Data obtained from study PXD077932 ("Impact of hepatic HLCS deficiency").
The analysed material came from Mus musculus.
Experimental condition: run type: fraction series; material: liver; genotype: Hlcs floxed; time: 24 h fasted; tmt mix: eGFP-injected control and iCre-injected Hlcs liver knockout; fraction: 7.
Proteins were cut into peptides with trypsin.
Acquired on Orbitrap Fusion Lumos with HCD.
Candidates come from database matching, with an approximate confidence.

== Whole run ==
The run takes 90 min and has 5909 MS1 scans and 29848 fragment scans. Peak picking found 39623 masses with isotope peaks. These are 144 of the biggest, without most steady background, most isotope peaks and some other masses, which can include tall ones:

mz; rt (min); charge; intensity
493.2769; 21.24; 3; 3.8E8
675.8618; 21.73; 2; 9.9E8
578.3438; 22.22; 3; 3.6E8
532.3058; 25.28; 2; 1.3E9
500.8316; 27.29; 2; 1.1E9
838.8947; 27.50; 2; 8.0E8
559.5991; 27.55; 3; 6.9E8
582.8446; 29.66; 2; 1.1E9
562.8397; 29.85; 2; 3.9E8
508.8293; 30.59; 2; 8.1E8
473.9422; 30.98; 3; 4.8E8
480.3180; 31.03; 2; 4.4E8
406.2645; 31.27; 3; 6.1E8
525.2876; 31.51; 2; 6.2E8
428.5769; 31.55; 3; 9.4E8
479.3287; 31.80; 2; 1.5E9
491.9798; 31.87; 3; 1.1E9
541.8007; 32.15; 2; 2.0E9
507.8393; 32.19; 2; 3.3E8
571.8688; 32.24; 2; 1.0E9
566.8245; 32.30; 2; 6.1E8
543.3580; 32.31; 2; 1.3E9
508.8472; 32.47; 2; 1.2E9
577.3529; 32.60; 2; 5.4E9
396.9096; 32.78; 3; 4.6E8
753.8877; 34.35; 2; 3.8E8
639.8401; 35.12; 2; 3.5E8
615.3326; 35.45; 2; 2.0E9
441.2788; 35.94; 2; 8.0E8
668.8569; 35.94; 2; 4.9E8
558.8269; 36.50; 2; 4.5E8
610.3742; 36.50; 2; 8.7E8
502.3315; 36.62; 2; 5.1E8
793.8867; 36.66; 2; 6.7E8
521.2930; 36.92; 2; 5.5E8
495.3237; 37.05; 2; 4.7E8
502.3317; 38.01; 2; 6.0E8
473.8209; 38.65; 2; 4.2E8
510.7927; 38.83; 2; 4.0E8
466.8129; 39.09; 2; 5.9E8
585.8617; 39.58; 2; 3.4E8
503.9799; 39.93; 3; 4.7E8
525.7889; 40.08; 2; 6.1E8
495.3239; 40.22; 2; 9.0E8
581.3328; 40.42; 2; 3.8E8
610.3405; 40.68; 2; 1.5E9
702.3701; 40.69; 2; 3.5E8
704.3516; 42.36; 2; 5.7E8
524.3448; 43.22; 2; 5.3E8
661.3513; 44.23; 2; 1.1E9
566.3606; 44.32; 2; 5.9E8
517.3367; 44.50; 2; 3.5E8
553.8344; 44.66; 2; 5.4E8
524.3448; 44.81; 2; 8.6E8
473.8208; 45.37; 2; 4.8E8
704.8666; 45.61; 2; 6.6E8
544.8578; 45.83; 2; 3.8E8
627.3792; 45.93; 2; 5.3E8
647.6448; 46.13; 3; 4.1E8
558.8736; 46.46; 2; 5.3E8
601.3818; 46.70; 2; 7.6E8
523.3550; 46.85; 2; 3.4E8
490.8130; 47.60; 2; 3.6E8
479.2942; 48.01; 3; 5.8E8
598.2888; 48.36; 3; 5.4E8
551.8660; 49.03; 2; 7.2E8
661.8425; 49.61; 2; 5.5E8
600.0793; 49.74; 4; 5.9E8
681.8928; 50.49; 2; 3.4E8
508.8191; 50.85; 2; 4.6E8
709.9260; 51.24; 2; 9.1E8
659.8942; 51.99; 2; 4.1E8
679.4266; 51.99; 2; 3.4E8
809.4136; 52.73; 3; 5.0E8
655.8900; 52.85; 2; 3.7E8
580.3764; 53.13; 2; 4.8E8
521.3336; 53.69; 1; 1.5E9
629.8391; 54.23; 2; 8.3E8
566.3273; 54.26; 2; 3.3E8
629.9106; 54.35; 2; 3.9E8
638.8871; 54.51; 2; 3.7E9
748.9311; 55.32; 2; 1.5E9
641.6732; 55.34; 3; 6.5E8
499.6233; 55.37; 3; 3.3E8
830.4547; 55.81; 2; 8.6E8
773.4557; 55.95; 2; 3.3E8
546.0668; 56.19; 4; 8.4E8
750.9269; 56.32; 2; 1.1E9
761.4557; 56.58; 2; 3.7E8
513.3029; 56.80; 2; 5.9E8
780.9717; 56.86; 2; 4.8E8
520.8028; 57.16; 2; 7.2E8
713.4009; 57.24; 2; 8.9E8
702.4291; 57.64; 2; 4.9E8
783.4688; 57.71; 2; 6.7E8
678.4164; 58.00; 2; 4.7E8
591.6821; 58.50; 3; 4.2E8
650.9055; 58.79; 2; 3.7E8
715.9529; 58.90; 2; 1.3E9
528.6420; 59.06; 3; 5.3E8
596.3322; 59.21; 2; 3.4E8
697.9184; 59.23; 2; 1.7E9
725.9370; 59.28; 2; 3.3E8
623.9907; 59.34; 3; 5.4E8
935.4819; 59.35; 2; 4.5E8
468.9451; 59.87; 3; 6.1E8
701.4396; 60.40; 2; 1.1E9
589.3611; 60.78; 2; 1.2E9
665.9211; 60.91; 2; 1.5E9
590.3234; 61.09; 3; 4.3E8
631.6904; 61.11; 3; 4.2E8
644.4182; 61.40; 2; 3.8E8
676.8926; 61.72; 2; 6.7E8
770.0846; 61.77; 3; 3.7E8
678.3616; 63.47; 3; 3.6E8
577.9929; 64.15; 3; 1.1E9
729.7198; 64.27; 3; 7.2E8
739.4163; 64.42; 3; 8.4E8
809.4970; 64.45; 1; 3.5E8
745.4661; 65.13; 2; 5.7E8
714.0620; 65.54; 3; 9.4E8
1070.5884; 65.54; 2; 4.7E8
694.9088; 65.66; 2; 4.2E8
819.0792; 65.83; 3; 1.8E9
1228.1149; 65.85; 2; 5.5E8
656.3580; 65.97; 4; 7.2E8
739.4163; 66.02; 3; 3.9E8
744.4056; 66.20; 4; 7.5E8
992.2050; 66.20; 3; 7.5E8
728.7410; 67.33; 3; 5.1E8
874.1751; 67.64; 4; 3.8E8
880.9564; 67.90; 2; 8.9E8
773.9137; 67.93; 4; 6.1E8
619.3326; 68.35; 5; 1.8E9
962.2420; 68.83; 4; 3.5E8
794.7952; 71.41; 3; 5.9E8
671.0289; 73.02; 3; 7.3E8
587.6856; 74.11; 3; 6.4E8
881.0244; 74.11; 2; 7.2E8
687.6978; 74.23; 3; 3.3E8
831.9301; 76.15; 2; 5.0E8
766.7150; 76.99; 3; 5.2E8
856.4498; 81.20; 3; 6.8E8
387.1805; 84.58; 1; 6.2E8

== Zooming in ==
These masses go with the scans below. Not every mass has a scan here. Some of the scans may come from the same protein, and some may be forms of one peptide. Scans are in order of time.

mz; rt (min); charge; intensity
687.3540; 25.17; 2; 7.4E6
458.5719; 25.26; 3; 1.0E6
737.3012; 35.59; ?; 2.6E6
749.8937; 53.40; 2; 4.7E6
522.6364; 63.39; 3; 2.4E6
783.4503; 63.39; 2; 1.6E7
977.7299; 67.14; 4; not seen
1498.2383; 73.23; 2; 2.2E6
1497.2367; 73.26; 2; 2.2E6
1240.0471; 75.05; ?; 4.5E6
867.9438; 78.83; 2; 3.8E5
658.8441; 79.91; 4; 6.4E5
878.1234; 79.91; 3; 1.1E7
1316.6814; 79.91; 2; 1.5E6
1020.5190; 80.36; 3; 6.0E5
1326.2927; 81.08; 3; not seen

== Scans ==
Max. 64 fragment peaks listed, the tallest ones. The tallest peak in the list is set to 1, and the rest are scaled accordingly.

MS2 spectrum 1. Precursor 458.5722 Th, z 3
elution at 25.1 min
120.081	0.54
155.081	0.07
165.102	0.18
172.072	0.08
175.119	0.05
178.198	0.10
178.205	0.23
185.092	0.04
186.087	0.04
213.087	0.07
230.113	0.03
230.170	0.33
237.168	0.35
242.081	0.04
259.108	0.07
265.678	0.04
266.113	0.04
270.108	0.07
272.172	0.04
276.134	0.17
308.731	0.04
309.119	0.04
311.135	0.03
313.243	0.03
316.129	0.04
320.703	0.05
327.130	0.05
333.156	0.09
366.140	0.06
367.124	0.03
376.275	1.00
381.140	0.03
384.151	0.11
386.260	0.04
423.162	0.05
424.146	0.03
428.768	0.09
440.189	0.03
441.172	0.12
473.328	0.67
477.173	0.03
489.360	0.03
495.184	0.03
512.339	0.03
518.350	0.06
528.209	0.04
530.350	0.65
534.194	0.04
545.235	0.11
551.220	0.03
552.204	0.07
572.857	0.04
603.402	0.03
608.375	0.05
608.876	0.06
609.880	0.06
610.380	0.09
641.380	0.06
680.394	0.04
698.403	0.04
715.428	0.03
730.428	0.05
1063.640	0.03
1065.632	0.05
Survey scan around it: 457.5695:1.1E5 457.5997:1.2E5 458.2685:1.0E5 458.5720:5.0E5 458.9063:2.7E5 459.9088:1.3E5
Assigned peaks: y1 at 376.275 | y2 at 473.328 | y2^2 at 237.168 | y3 at 530.350 | y3^2 at 265.678 | y5 at 715.428 | b2 at 276.134 | b3 at 333.156 | b5 at 545.235 | y3-H2O at 512.339 | y4-NH3 at 641.380 | y5-NH3 at 698.403 | b2-NH3 at 259.108 | b3-NH3 at 316.129 | b5-NH3 at 528.209 | GP internal at 155.081 | NG internal at 172.072 | PD-CO internal at 185.092 | QG internal at 186.087 | PD internal at 213.087 | GPD internal at 270.108 | PDN internal at 327.130 | GPDN internal at 384.151 | imm(F) at 120.081 | whole tag at 230.170
Sequence: FQGPDNGQGPK[TMT6plex]
Match confidence: 99%
Source protein: Thioredoxin-like protein 1 (Txnl1, Q8CDN6)

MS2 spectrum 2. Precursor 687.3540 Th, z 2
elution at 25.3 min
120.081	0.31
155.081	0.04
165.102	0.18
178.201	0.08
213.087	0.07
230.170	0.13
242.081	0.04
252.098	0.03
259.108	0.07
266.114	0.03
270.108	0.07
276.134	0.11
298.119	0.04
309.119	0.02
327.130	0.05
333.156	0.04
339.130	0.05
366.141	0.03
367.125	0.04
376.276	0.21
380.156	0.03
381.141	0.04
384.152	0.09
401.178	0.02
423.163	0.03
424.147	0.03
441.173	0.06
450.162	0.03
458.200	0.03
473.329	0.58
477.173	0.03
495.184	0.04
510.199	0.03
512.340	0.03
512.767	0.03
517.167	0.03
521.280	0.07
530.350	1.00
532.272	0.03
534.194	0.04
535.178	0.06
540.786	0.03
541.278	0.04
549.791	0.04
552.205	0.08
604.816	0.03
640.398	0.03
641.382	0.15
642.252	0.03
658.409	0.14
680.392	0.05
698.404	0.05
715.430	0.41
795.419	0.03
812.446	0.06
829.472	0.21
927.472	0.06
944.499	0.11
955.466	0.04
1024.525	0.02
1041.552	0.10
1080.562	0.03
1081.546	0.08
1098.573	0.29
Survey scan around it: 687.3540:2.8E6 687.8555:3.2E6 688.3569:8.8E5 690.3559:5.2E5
The same neutral mass as scan 1, in a different charge state and at about the same time. Recurring here: scan 1's b2, b3, y1, y2, y3 and y5.
Assigned peaks: y1 at 376.276 | y2 at 473.329 | y3 at 530.350 | y4 at 658.409 | y5 at 715.430 | y6 at 829.472 | y7 at 944.499 | y8 at 1041.552 | y8^2 at 521.280 | y9 at 1098.573 | y9^2 at 549.791 | b2 at 276.134 | b3 at 333.156 | y3-H2O at 512.340 | y4-H2O at 640.398 | y4-NH3 at 641.382 | y5-NH3 at 698.404 | y6-NH3 at 812.446 | y7-NH3 at 927.472 | y8-NH3 at 1024.525 | y8-NH3^2 at 512.767 | y9-H2O at 1080.562 | y9-NH3 at 1081.546 | y9-H2O^2 at 540.786 | y9-NH3^2 at 541.278 | y10-H2O^2 at 604.816 | b2-NH3 at 259.108 | b6-NH3 at 642.252 | GP internal at 155.081 | PD internal at 213.087 | GPD internal at 270.108 | PDN internal at 327.130 | GPDN internal at 384.152 | imm(F) at 120.081 | whole tag at 230.170
Sequence: FQGPDNGQGPK[TMT6plex]
Match confidence: 99%
Source protein: Thioredoxin-like protein 1 (Txnl1, Q8CDN6)

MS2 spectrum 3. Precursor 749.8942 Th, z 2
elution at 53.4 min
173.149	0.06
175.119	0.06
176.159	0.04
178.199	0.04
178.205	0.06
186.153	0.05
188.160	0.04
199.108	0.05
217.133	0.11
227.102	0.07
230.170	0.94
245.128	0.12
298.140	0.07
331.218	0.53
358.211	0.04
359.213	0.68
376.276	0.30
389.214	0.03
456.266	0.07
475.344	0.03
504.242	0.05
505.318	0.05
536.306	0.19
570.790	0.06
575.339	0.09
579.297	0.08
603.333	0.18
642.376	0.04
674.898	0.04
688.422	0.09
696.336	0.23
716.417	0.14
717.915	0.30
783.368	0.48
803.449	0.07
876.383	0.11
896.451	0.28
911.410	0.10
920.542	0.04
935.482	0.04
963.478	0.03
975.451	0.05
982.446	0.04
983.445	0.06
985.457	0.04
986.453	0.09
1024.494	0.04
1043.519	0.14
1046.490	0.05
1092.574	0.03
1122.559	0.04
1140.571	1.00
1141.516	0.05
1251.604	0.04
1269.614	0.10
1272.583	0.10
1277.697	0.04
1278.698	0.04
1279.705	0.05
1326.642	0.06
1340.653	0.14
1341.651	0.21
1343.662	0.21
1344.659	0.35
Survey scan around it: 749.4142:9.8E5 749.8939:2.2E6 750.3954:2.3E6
Assigned peaks: y1 at 376.276 | y2 at 536.306 | y3 at 696.336 | y4 at 783.368 | y5 at 896.451 | y6 at 1043.519 | y7 at 1140.571 | y7^2 at 570.790 | b1 at 359.213 | b2 at 456.266 | b3 at 603.333 | b4 at 716.417 | b5 at 803.449 | b6 at 963.478 | y7-H2O at 1122.559 | a1 at 331.218 | a3 at 575.339 | a4 at 688.422 | a6 at 935.482 | PF-CO internal at 217.133 | PF internal at 245.128 | PFL internal at 358.211 | whole tag at 230.170
Sequence: [TMT6plex]-EPFLSC[Carbamidomethyl]C[Carbamidomethyl]K[TMT6plex]
Match confidence: 99%
Source protein: Complement C4-B (C4b, P01029) (or a close relative)
Likely interfering peptide: [TMT6plex]-AYDATC[Carbamidomethyl]LVK[TMT6plex], 2+, precursor 749.92. Ions: y2 at 475.344 | b3 at 579.297 | b6 at 911.410 | y6 at 920.542 | b7 at 1024.494

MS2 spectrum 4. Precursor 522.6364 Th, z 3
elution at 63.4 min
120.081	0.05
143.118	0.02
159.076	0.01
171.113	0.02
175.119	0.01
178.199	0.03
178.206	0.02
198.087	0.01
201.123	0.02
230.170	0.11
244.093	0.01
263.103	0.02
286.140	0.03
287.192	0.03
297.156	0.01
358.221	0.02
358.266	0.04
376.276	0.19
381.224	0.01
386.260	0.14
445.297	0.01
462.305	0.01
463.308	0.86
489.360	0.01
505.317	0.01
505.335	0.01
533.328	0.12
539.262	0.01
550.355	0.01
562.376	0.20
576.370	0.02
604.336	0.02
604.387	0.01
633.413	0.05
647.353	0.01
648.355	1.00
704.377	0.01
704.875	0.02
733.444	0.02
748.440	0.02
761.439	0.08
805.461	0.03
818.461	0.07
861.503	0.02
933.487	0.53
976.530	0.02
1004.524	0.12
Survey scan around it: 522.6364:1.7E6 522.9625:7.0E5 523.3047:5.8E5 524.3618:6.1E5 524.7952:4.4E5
Assigned peaks: y1 at 376.276 | y2 at 463.308 | y3 at 562.376 | y4 at 633.413 | y5 at 748.440 | y6 at 805.461 | b1 at 287.192 | b2 at 386.260 | b3 at 533.328 | b4 at 648.355 | b5 at 761.439 | b6 at 818.461 | b7 at 933.487 | b8 at 1004.524 | y2-H2O at 445.297 | a2 at 358.266 | a3 at 505.335 | a5 at 733.444 | a8 at 976.530 | LG-CO internal at 143.118 | LG internal at 171.113 | GDA internal at 244.093 | FD internal at 263.103 | DLG internal at 286.140 | imm(F) at 120.081 | whole tag at 230.170
Sequence: [TMT6plex]-GVFDLGDAVSK[TMT6plex]
Match confidence: 99%
Source protein: Complement C4-B (C4b, P01029)

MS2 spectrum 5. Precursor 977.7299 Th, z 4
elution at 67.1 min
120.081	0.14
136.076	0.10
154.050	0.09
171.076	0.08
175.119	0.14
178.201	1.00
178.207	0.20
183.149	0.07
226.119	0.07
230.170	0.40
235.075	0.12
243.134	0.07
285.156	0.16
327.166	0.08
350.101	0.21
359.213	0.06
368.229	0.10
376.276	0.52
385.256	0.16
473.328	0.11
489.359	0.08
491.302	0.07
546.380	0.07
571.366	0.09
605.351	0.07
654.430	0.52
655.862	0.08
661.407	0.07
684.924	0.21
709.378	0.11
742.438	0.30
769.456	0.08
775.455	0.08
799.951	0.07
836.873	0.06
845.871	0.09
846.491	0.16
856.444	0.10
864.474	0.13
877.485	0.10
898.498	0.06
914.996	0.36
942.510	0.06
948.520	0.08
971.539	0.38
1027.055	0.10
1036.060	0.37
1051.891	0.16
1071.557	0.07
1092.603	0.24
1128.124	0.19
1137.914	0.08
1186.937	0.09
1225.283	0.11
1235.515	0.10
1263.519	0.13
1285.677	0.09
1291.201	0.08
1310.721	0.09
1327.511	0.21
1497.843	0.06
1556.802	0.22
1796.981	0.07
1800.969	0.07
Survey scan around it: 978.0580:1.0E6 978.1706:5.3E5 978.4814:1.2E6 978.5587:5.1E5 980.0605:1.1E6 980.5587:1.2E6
Assigned peaks: y1 at 175.119 | y3 at 385.256 | y6 at 654.430 | y7 at 769.456 | y8 at 898.498 | y10^2 at 684.924 | y11^2 at 742.438 | y12^2 at 799.951 | y13^2 at 864.474 | y14^2 at 914.996 | y15^2 at 971.539 | y16^2 at 1036.060 | y17^2 at 1092.603 | y18^2 at 1128.124 | y21^2 at 1291.201 | y26^3 at 1051.891 | y28^3 at 1137.914 | y29^3 at 1186.937 | y30^3 at 1225.283 | b2 at 235.075 | b3 at 350.101 | b11 at 1327.511 | y3-NH3 at 368.229 | y16-H2O^2 at 1027.055 | b2-CH4SO at 171.076 | b11-CH4SO at 1263.519 | LE internal at 243.134 | PTQ internal at 327.166 | imm(F) at 120.081 | whole tag at 230.170
Sequence: SM[Oxidation]DFEEAERSEPTQALELTEDDIK[TMT6plex]EDGIVPLR
Match confidence: 99%
Source protein: Thioredoxin-like protein 1 (Txnl1, Q8CDN6)

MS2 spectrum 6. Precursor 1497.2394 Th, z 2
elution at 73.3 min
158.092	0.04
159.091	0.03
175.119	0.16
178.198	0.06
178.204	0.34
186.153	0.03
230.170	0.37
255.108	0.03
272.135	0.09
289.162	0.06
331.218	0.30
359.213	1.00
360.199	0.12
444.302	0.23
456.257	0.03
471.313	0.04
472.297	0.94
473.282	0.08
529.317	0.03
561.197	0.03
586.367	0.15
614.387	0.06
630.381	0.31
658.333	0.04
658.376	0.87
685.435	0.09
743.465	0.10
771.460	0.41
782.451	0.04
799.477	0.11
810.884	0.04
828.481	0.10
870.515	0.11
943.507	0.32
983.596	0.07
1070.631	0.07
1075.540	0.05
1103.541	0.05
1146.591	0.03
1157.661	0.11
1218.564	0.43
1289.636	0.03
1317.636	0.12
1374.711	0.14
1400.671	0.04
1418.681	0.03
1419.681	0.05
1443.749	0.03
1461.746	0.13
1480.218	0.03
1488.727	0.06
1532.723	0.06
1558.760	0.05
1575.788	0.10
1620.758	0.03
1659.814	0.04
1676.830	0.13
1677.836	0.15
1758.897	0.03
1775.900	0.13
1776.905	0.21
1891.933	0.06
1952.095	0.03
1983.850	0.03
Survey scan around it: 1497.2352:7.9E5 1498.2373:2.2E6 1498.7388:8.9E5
Assigned peaks: y1 at 175.119 | y2 at 289.162 | y3 at 360.199 | y4 at 473.282 | y5 at 586.367 | y6 at 685.435 | y7 at 799.477 | y8 at 870.515 | y9 at 983.596 | y10 at 1070.631 | y11 at 1157.661 | y13 at 1374.711 | y14 at 1461.746 | y15 at 1575.788 | y16 at 1676.830 | y17 at 1775.900 | b1 at 359.213 | b2 at 472.297 | b3 at 658.376 | b4 at 771.460 | b5 at 828.481 | b6 at 943.507 | b7 at 1103.541 | b8 at 1218.564 | b9 at 1317.636 | b10 at 1418.681 | b11 at 1532.723 | y1-NH3 at 158.092 | y2-NH3 at 272.135 | y4-NH3 at 456.257 | y7-NH3 at 782.451 | y15-NH3 at 1558.760 | y16-NH3 at 1659.814 | b10-H2O at 1400.671 | a1 at 331.218 | a2 at 444.302 | a3 at 630.381 | a4 at 743.465 | a7 at 1075.540 | a9 at 1289.636 | parent-NH3^2 at 1488.727 | imm(W) at 159.091 | whole tag at 230.170 | b10 M+1 at 1419.681 | y16 M+1 at 1677.836 | y17 M+1 at 1776.905
Sequence: [TMT6plex]-ELWLGDC[Carbamidomethyl]DVTNSGC[Carbamidomethyl]SSLANVLLANR
Match confidence: 99%
Source protein: Ribonuclease inhibitor (Rnh1, Q91VI7)

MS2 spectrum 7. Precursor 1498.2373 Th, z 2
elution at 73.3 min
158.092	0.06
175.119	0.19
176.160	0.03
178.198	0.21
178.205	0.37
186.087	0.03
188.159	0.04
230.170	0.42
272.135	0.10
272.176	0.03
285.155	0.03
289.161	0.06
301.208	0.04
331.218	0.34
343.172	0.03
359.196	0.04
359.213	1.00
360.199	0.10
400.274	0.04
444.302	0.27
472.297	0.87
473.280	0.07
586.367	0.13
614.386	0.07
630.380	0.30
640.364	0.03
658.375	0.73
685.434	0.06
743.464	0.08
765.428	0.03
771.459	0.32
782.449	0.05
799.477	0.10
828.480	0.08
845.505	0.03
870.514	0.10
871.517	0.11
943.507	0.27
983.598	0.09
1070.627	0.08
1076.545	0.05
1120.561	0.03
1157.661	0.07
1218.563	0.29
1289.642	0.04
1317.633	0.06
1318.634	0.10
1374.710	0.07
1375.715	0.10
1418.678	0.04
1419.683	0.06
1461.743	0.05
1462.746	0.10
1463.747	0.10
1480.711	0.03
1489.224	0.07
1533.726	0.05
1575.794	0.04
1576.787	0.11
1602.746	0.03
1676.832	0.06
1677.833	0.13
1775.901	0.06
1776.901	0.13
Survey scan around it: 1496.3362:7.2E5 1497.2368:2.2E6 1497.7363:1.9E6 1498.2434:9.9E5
Assigned peaks: y1 at 175.119 | y2 at 289.161 | y3 at 360.199 | y4 at 473.280 | y5 at 586.367 | y6 at 685.434 | y7 at 799.477 | y8 at 870.514 | y9 at 983.598 | y10 at 1070.627 | y11 at 1157.661 | y13 at 1374.710 | y14 at 1461.743 | y15 at 1575.794 | y16 at 1676.832 | y17 at 1775.901 | b1 at 359.213 | b2 at 472.297 | b3 at 658.375 | b4 at 771.459 | b5 at 828.480 | b6 at 943.507 | b8 at 1218.563 | b9 at 1317.633 | b10 at 1418.678 | y1-NH3 at 158.092 | y2-NH3 at 272.135 | y3-NH3 at 343.172 | y7-NH3 at 782.449 | b3-H2O at 640.364 | a1 at 331.218 | a2 at 444.302 | a3 at 630.380 | a4 at 743.464 | a9 at 1289.642 | AN internal at 186.087 | ANV internal at 285.155 | whole tag at 230.170 | y8 M+1 at 871.517 | b9 M+1 at 1318.634 | y13 M+1 at 1375.715 | b10 M+1 at 1419.683 | y14 M+1 at 1462.746 | y14 M+2 at 1463.747 | y15 M+1 at 1576.787 | y16 M+1 at 1677.833 | y17 M+1 at 1776.901
Sequence: [TMT6plex]-ELWLGDC[Carbamidomethyl]DVTNSGC[Carbamidomethyl]SSLANVLLANR isolated at M+2
Match confidence: 95%
Source protein: Ribonuclease inhibitor (Rnh1, Q91VI7)

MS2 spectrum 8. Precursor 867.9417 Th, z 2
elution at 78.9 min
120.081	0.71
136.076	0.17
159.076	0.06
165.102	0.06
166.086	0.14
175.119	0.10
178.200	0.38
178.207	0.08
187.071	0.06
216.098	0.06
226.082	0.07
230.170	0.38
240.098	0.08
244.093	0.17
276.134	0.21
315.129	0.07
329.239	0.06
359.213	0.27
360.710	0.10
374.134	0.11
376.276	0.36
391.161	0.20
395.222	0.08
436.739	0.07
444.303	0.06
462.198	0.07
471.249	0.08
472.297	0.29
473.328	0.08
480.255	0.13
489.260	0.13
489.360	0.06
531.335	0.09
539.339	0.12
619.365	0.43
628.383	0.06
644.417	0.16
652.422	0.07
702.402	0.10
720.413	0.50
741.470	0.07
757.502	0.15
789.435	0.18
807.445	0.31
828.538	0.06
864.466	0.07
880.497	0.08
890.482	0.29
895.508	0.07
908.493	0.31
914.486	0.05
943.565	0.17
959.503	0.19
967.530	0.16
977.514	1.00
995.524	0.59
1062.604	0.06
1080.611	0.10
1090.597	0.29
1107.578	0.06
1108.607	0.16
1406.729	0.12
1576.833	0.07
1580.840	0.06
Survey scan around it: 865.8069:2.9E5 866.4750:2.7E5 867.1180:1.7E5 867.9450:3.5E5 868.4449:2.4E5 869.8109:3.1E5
Assigned peaks: y1 at 166.086 | b1 at 359.213 | b2 at 472.297 | b3 at 619.365 | b4 at 720.413 | b5 at 807.445 | b6 at 908.493 | b7 at 995.524 | b8 at 1108.607 | y4-H2O at 462.198 | b4-H2O at 702.402 | b5-H2O at 789.435 | b6-H2O at 890.482 | b7-H2O at 977.514 | b8-H2O at 1090.597 | a2 at 444.303 | a6 at 880.497 | a7 at 967.530 | a8 at 1080.611 | DA-CO internal at 159.076 | DA internal at 187.071 | QD-CO internal at 216.098 | QD internal at 244.093 | FQ internal at 276.134 | QDA internal at 315.129 | FQD internal at 391.161 | imm(F) at 120.081 | whole tag at 230.170
Sequence: [TMT6plex]-EIFTSTSIFQDAF
Match confidence: 99%
Source protein: Complement C4-B (C4b, P01029)

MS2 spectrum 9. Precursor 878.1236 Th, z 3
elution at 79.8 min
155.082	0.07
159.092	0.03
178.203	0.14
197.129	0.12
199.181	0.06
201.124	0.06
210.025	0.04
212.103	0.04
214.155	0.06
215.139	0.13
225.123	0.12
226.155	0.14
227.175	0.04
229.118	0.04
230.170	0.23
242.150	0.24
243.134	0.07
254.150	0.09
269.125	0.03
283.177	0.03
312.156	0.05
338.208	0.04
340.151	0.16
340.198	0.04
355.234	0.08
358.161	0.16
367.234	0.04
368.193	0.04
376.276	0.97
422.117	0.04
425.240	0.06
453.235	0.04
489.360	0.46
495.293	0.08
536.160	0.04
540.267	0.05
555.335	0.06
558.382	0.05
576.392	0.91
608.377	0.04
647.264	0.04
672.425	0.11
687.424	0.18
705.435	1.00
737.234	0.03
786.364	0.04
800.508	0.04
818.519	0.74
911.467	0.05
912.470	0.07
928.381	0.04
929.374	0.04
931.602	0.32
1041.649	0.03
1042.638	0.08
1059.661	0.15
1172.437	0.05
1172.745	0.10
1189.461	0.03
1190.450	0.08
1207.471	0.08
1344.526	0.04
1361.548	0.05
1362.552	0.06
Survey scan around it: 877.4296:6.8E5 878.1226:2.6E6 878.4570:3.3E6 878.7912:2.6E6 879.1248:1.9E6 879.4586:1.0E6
Assigned peaks: y1 at 376.276 | y2 at 489.360 | y3 at 576.392 | y4 at 705.435 | y5 at 818.519 | y6 at 931.602 | y7 at 1059.661 | y8 at 1172.745 | b2 at 243.134 | b3 at 358.161 | b7 at 786.364 | b11 at 1207.471 | b13 at 1361.548 | y3-H2O at 558.382 | y4-H2O at 687.424 | y5-H2O at 800.508 | y7-H2O at 1041.649 | y7-NH3 at 1042.638 | b2-H2O at 225.123 | b3-H2O at 340.151 | b4-H2O at 453.235 | b5-H2O at 540.267 | b8-H2O at 928.381 | b8-NH3 at 929.374 | b11-H2O at 1189.461 | b11-NH3 at 1190.450 | b13-NH3 at 1344.526 | a2 at 215.139 | GP internal at 155.082 | LL-CO internal at 199.181 | LS internal at 201.124 | GGP internal at 212.103 | LQ-CO internal at 214.155 | LL internal at 227.175 | LD internal at 229.118 | LQ internal at 242.150 | PGV internal at 254.150 | GGPG internal at 269.125 | LQL internal at 355.234 | PGVL internal at 367.234 | NC[Carbamidomethyl]M[Oxidation] internal at 422.117 | PGVLQ internal at 495.293 | NNC[Carbamidomethyl]M[Oxidation] internal at 536.160 | PGVLQL internal at 608.377 | whole tag at 230.170 | b13 M+1 at 1362.552
Sequence: ELDLSNNC[Carbamidomethyl]M[Oxidation]GGPGVLQLLESLK[TMT6plex]
Match confidence: 99%
Source protein: Ribonuclease inhibitor (Rnh1, Q91VI7)

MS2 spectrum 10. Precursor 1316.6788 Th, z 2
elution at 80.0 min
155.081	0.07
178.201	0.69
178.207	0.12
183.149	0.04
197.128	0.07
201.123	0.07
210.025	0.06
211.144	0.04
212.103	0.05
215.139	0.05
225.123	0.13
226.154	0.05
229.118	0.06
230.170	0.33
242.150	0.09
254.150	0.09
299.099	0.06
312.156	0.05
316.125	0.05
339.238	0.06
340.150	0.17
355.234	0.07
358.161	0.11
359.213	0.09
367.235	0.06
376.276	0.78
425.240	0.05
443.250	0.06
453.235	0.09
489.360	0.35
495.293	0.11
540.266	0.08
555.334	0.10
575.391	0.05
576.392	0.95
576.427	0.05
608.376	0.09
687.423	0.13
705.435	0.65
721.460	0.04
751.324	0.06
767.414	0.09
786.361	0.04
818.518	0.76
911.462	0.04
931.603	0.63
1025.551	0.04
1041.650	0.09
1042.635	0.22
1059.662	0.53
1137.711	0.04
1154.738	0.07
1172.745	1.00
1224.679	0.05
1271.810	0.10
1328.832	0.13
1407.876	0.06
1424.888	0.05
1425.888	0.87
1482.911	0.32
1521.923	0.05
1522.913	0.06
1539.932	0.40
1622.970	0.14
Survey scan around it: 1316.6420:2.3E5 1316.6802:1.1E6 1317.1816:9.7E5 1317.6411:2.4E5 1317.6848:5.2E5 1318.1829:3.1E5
The same neutral mass as scan 9, in a different charge state and at about the same time. Shared peaks include scan 9's y1, y2, y3, y4, y5, y6, y7 and y8.
Assigned peaks: y1 at 376.276 | y2 at 489.360 | y3 at 576.392 | y4 at 705.435 | y5 at 818.518 | y6 at 931.603 | y7 at 1059.662 | y8 at 1172.745 | y9 at 1271.810 | y10 at 1328.832 | y11 at 1425.888 | y12 at 1482.911 | y13 at 1539.932 | b3 at 358.161 | b7 at 786.361 | y4-H2O at 687.423 | y7-H2O at 1041.650 | y7-NH3 at 1042.635 | y8-H2O at 1154.738 | y11-H2O at 1407.876 | y13-H2O at 1521.923 | y13-NH3 at 1522.913 | y14-CH4SO at 1622.970 | b2-H2O at 225.123 | b3-H2O at 340.150 | b4-H2O at 453.235 | b5-H2O at 540.266 | a2 at 215.139 | GP internal at 155.081 | LS internal at 201.123 | GGP internal at 212.103 | LD internal at 229.118 | LQ internal at 242.150 | PGV internal at 254.150 | SNN internal at 316.125 | LQL internal at 355.234 | PGVL internal at 367.235 | LLES internal at 443.250 | PGVLQ internal at 495.293 | PGVLQL internal at 608.376 | whole tag at 230.170
Sequence: ELDLSNNC[Carbamidomethyl]M[Oxidation]GGPGVLQLLESLK[TMT6plex]
Match confidence: 99%
Source protein: Ribonuclease inhibitor (Rnh1, Q91VI7)

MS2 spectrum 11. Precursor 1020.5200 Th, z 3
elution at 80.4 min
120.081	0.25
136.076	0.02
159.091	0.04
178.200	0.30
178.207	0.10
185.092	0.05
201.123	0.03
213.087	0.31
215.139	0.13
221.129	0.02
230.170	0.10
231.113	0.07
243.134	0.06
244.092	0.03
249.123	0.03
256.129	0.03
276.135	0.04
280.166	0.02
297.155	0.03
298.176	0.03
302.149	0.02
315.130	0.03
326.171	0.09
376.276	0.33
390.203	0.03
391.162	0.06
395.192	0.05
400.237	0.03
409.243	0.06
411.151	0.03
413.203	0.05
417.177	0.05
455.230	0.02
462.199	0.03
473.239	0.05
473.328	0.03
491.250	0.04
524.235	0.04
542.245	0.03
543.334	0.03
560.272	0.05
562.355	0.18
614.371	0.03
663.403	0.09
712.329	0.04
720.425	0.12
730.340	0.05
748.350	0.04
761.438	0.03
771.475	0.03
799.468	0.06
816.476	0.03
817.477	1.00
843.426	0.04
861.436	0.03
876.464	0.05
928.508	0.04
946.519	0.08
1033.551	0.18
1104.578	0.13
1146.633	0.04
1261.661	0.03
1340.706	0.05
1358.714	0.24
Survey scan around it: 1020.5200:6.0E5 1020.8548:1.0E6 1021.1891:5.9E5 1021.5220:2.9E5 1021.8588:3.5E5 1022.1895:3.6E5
Assigned peaks: y1 at 376.276 | y2 at 562.355 | y3 at 663.403 | y4 at 720.425 | y5 at 817.477 | y5^2 at 409.243 | y6 at 946.519 | y7 at 1033.551 | y8 at 1146.633 | y9 at 1261.661 | y10 at 1358.714 | b2 at 243.134 | b3 at 390.203 | b4 at 491.250 | y5-H2O at 799.468 | y5-H2O^2 at 400.237 | y6-H2O at 928.508 | y10-H2O at 1340.706 | b4-H2O at 473.239 | b5-H2O at 560.272 | b7-H2O at 748.350 | b8-H2O at 861.436 | a2 at 215.139 | PD-CO internal at 185.092 | SI internal at 201.123 | PD internal at 213.087 | FT-CO internal at 221.129 | FT-H2O internal at 231.113 | QD internal at 244.092 | FT internal at 249.123 | PGT internal at 256.129 | FQ internal at 276.135 | QDA internal at 315.130 | IPD internal at 326.171 | FQD internal at 391.162 | PDIS internal at 413.203 | FQDA internal at 462.199 | PDISE internal at 542.245 | imm(F) at 120.081 | imm(W) at 159.091 | whole tag at 230.170
Sequence: EIFTSTSIFQDAFTIPDISEPGTWK[TMT6plex]
Match confidence: 99%
Source protein: Complement C4-B (C4b, P01029)

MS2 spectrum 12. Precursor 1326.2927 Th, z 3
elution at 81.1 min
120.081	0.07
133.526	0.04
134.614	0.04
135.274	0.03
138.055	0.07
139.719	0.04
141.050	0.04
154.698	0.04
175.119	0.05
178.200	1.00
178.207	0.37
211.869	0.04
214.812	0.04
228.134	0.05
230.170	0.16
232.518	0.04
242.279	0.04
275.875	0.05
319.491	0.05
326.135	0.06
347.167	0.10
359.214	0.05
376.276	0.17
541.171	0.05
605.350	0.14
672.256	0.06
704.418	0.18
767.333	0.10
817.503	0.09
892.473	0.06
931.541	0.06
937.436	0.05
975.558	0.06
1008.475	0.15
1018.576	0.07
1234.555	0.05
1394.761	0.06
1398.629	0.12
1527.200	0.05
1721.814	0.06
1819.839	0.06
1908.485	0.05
Assigned peaks: y1 at 175.119 | y3 at 347.167 | y7 at 767.333 | y9 at 937.436 | y10 at 1008.475 | y13 at 1398.629 | b3 at 605.350 | b4 at 704.418 | b5 at 817.503 | b6 at 931.541 | b7 at 1018.576 | b10 at 1394.761 | y16-NH3 at 1721.814 | imm(F) at 120.081 | whole tag at 230.170
Sequence: [TMT6plex]-VFEVINSYNVGC[Carbamidomethyl]GPGGGDDALQVFQDAGLAFSDGDR isolated at M+1
Match confidence: 85%
Source protein: Complement C4-B (C4b, P01029)

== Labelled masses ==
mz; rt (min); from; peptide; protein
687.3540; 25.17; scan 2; FQGPDNGQGPK[TMT6plex]; Txnl1
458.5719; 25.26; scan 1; FQGPDNGQGPK[TMT6plex]; Txnl1
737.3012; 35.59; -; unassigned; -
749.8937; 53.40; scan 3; [TMT6plex]-EPFLSC[Carbamidomethyl]C[Carbamidomethyl]K[TMT6plex]; C4b (or a close relative)
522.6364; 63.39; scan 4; [TMT6plex]-GVFDLGDAVSK[TMT6plex]; C4b
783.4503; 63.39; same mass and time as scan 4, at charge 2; [TMT6plex]-GVFDLGDAVSK[TMT6plex]; C4b
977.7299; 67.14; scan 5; SM[Oxidation]DFEEAERSEPTQALELTEDDIK[TMT6plex]EDGIVPLR; Txnl1
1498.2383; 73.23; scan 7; [TMT6plex]-ELWLGDC[Carbamidomethyl]DVTNSGC[Carbamidomethyl]SSLANVLLANR isolated at M+2; Rnh1
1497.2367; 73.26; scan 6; [TMT6plex]-ELWLGDC[Carbamidomethyl]DVTNSGC[Carbamidomethyl]SSLANVLLANR; Rnh1
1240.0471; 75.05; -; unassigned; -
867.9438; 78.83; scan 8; [TMT6plex]-EIFTSTSIFQDAF; C4b
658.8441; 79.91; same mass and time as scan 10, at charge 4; ELDLSNNC[Carbamidomethyl]M[Oxidation]GGPGVLQLLESLK[TMT6plex]; Rnh1
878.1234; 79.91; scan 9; ELDLSNNC[Carbamidomethyl]M[Oxidation]GGPGVLQLLESLK[TMT6plex]; Rnh1
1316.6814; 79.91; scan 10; ELDLSNNC[Carbamidomethyl]M[Oxidation]GGPGVLQLLESLK[TMT6plex]; Rnh1
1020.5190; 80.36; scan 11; EIFTSTSIFQDAFTIPDISEPGTWK[TMT6plex]; C4b
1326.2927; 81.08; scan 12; [TMT6plex]-VFEVINSYNVGC[Carbamidomethyl]GPGGGDDALQVFQDAGLAFSDGDR isolated at M+1; C4b

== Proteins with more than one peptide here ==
- Scans 1, 2 and 5: 2 peptides of Thioredoxin-like protein 1 (Txnl1, Q8CDN6). These scans cover residues 182-192 and 203-234 of its 289 residues.
- Scans 3, 4, 8, 11 and 12: 5 peptides of Complement C4-B (C4b, P01029). These scans cover residues 188-212, 622-657, 728-735 and 915-925 of its 1738 residues. 1 of the peptides could also come from a close relative.
- Scans 6, 7, 9 and 10: 2 peptides of Ribonuclease inhibitor (Rnh1, Q91VI7). These scans cover residues 369-393 and 397-418 of its 456 residues.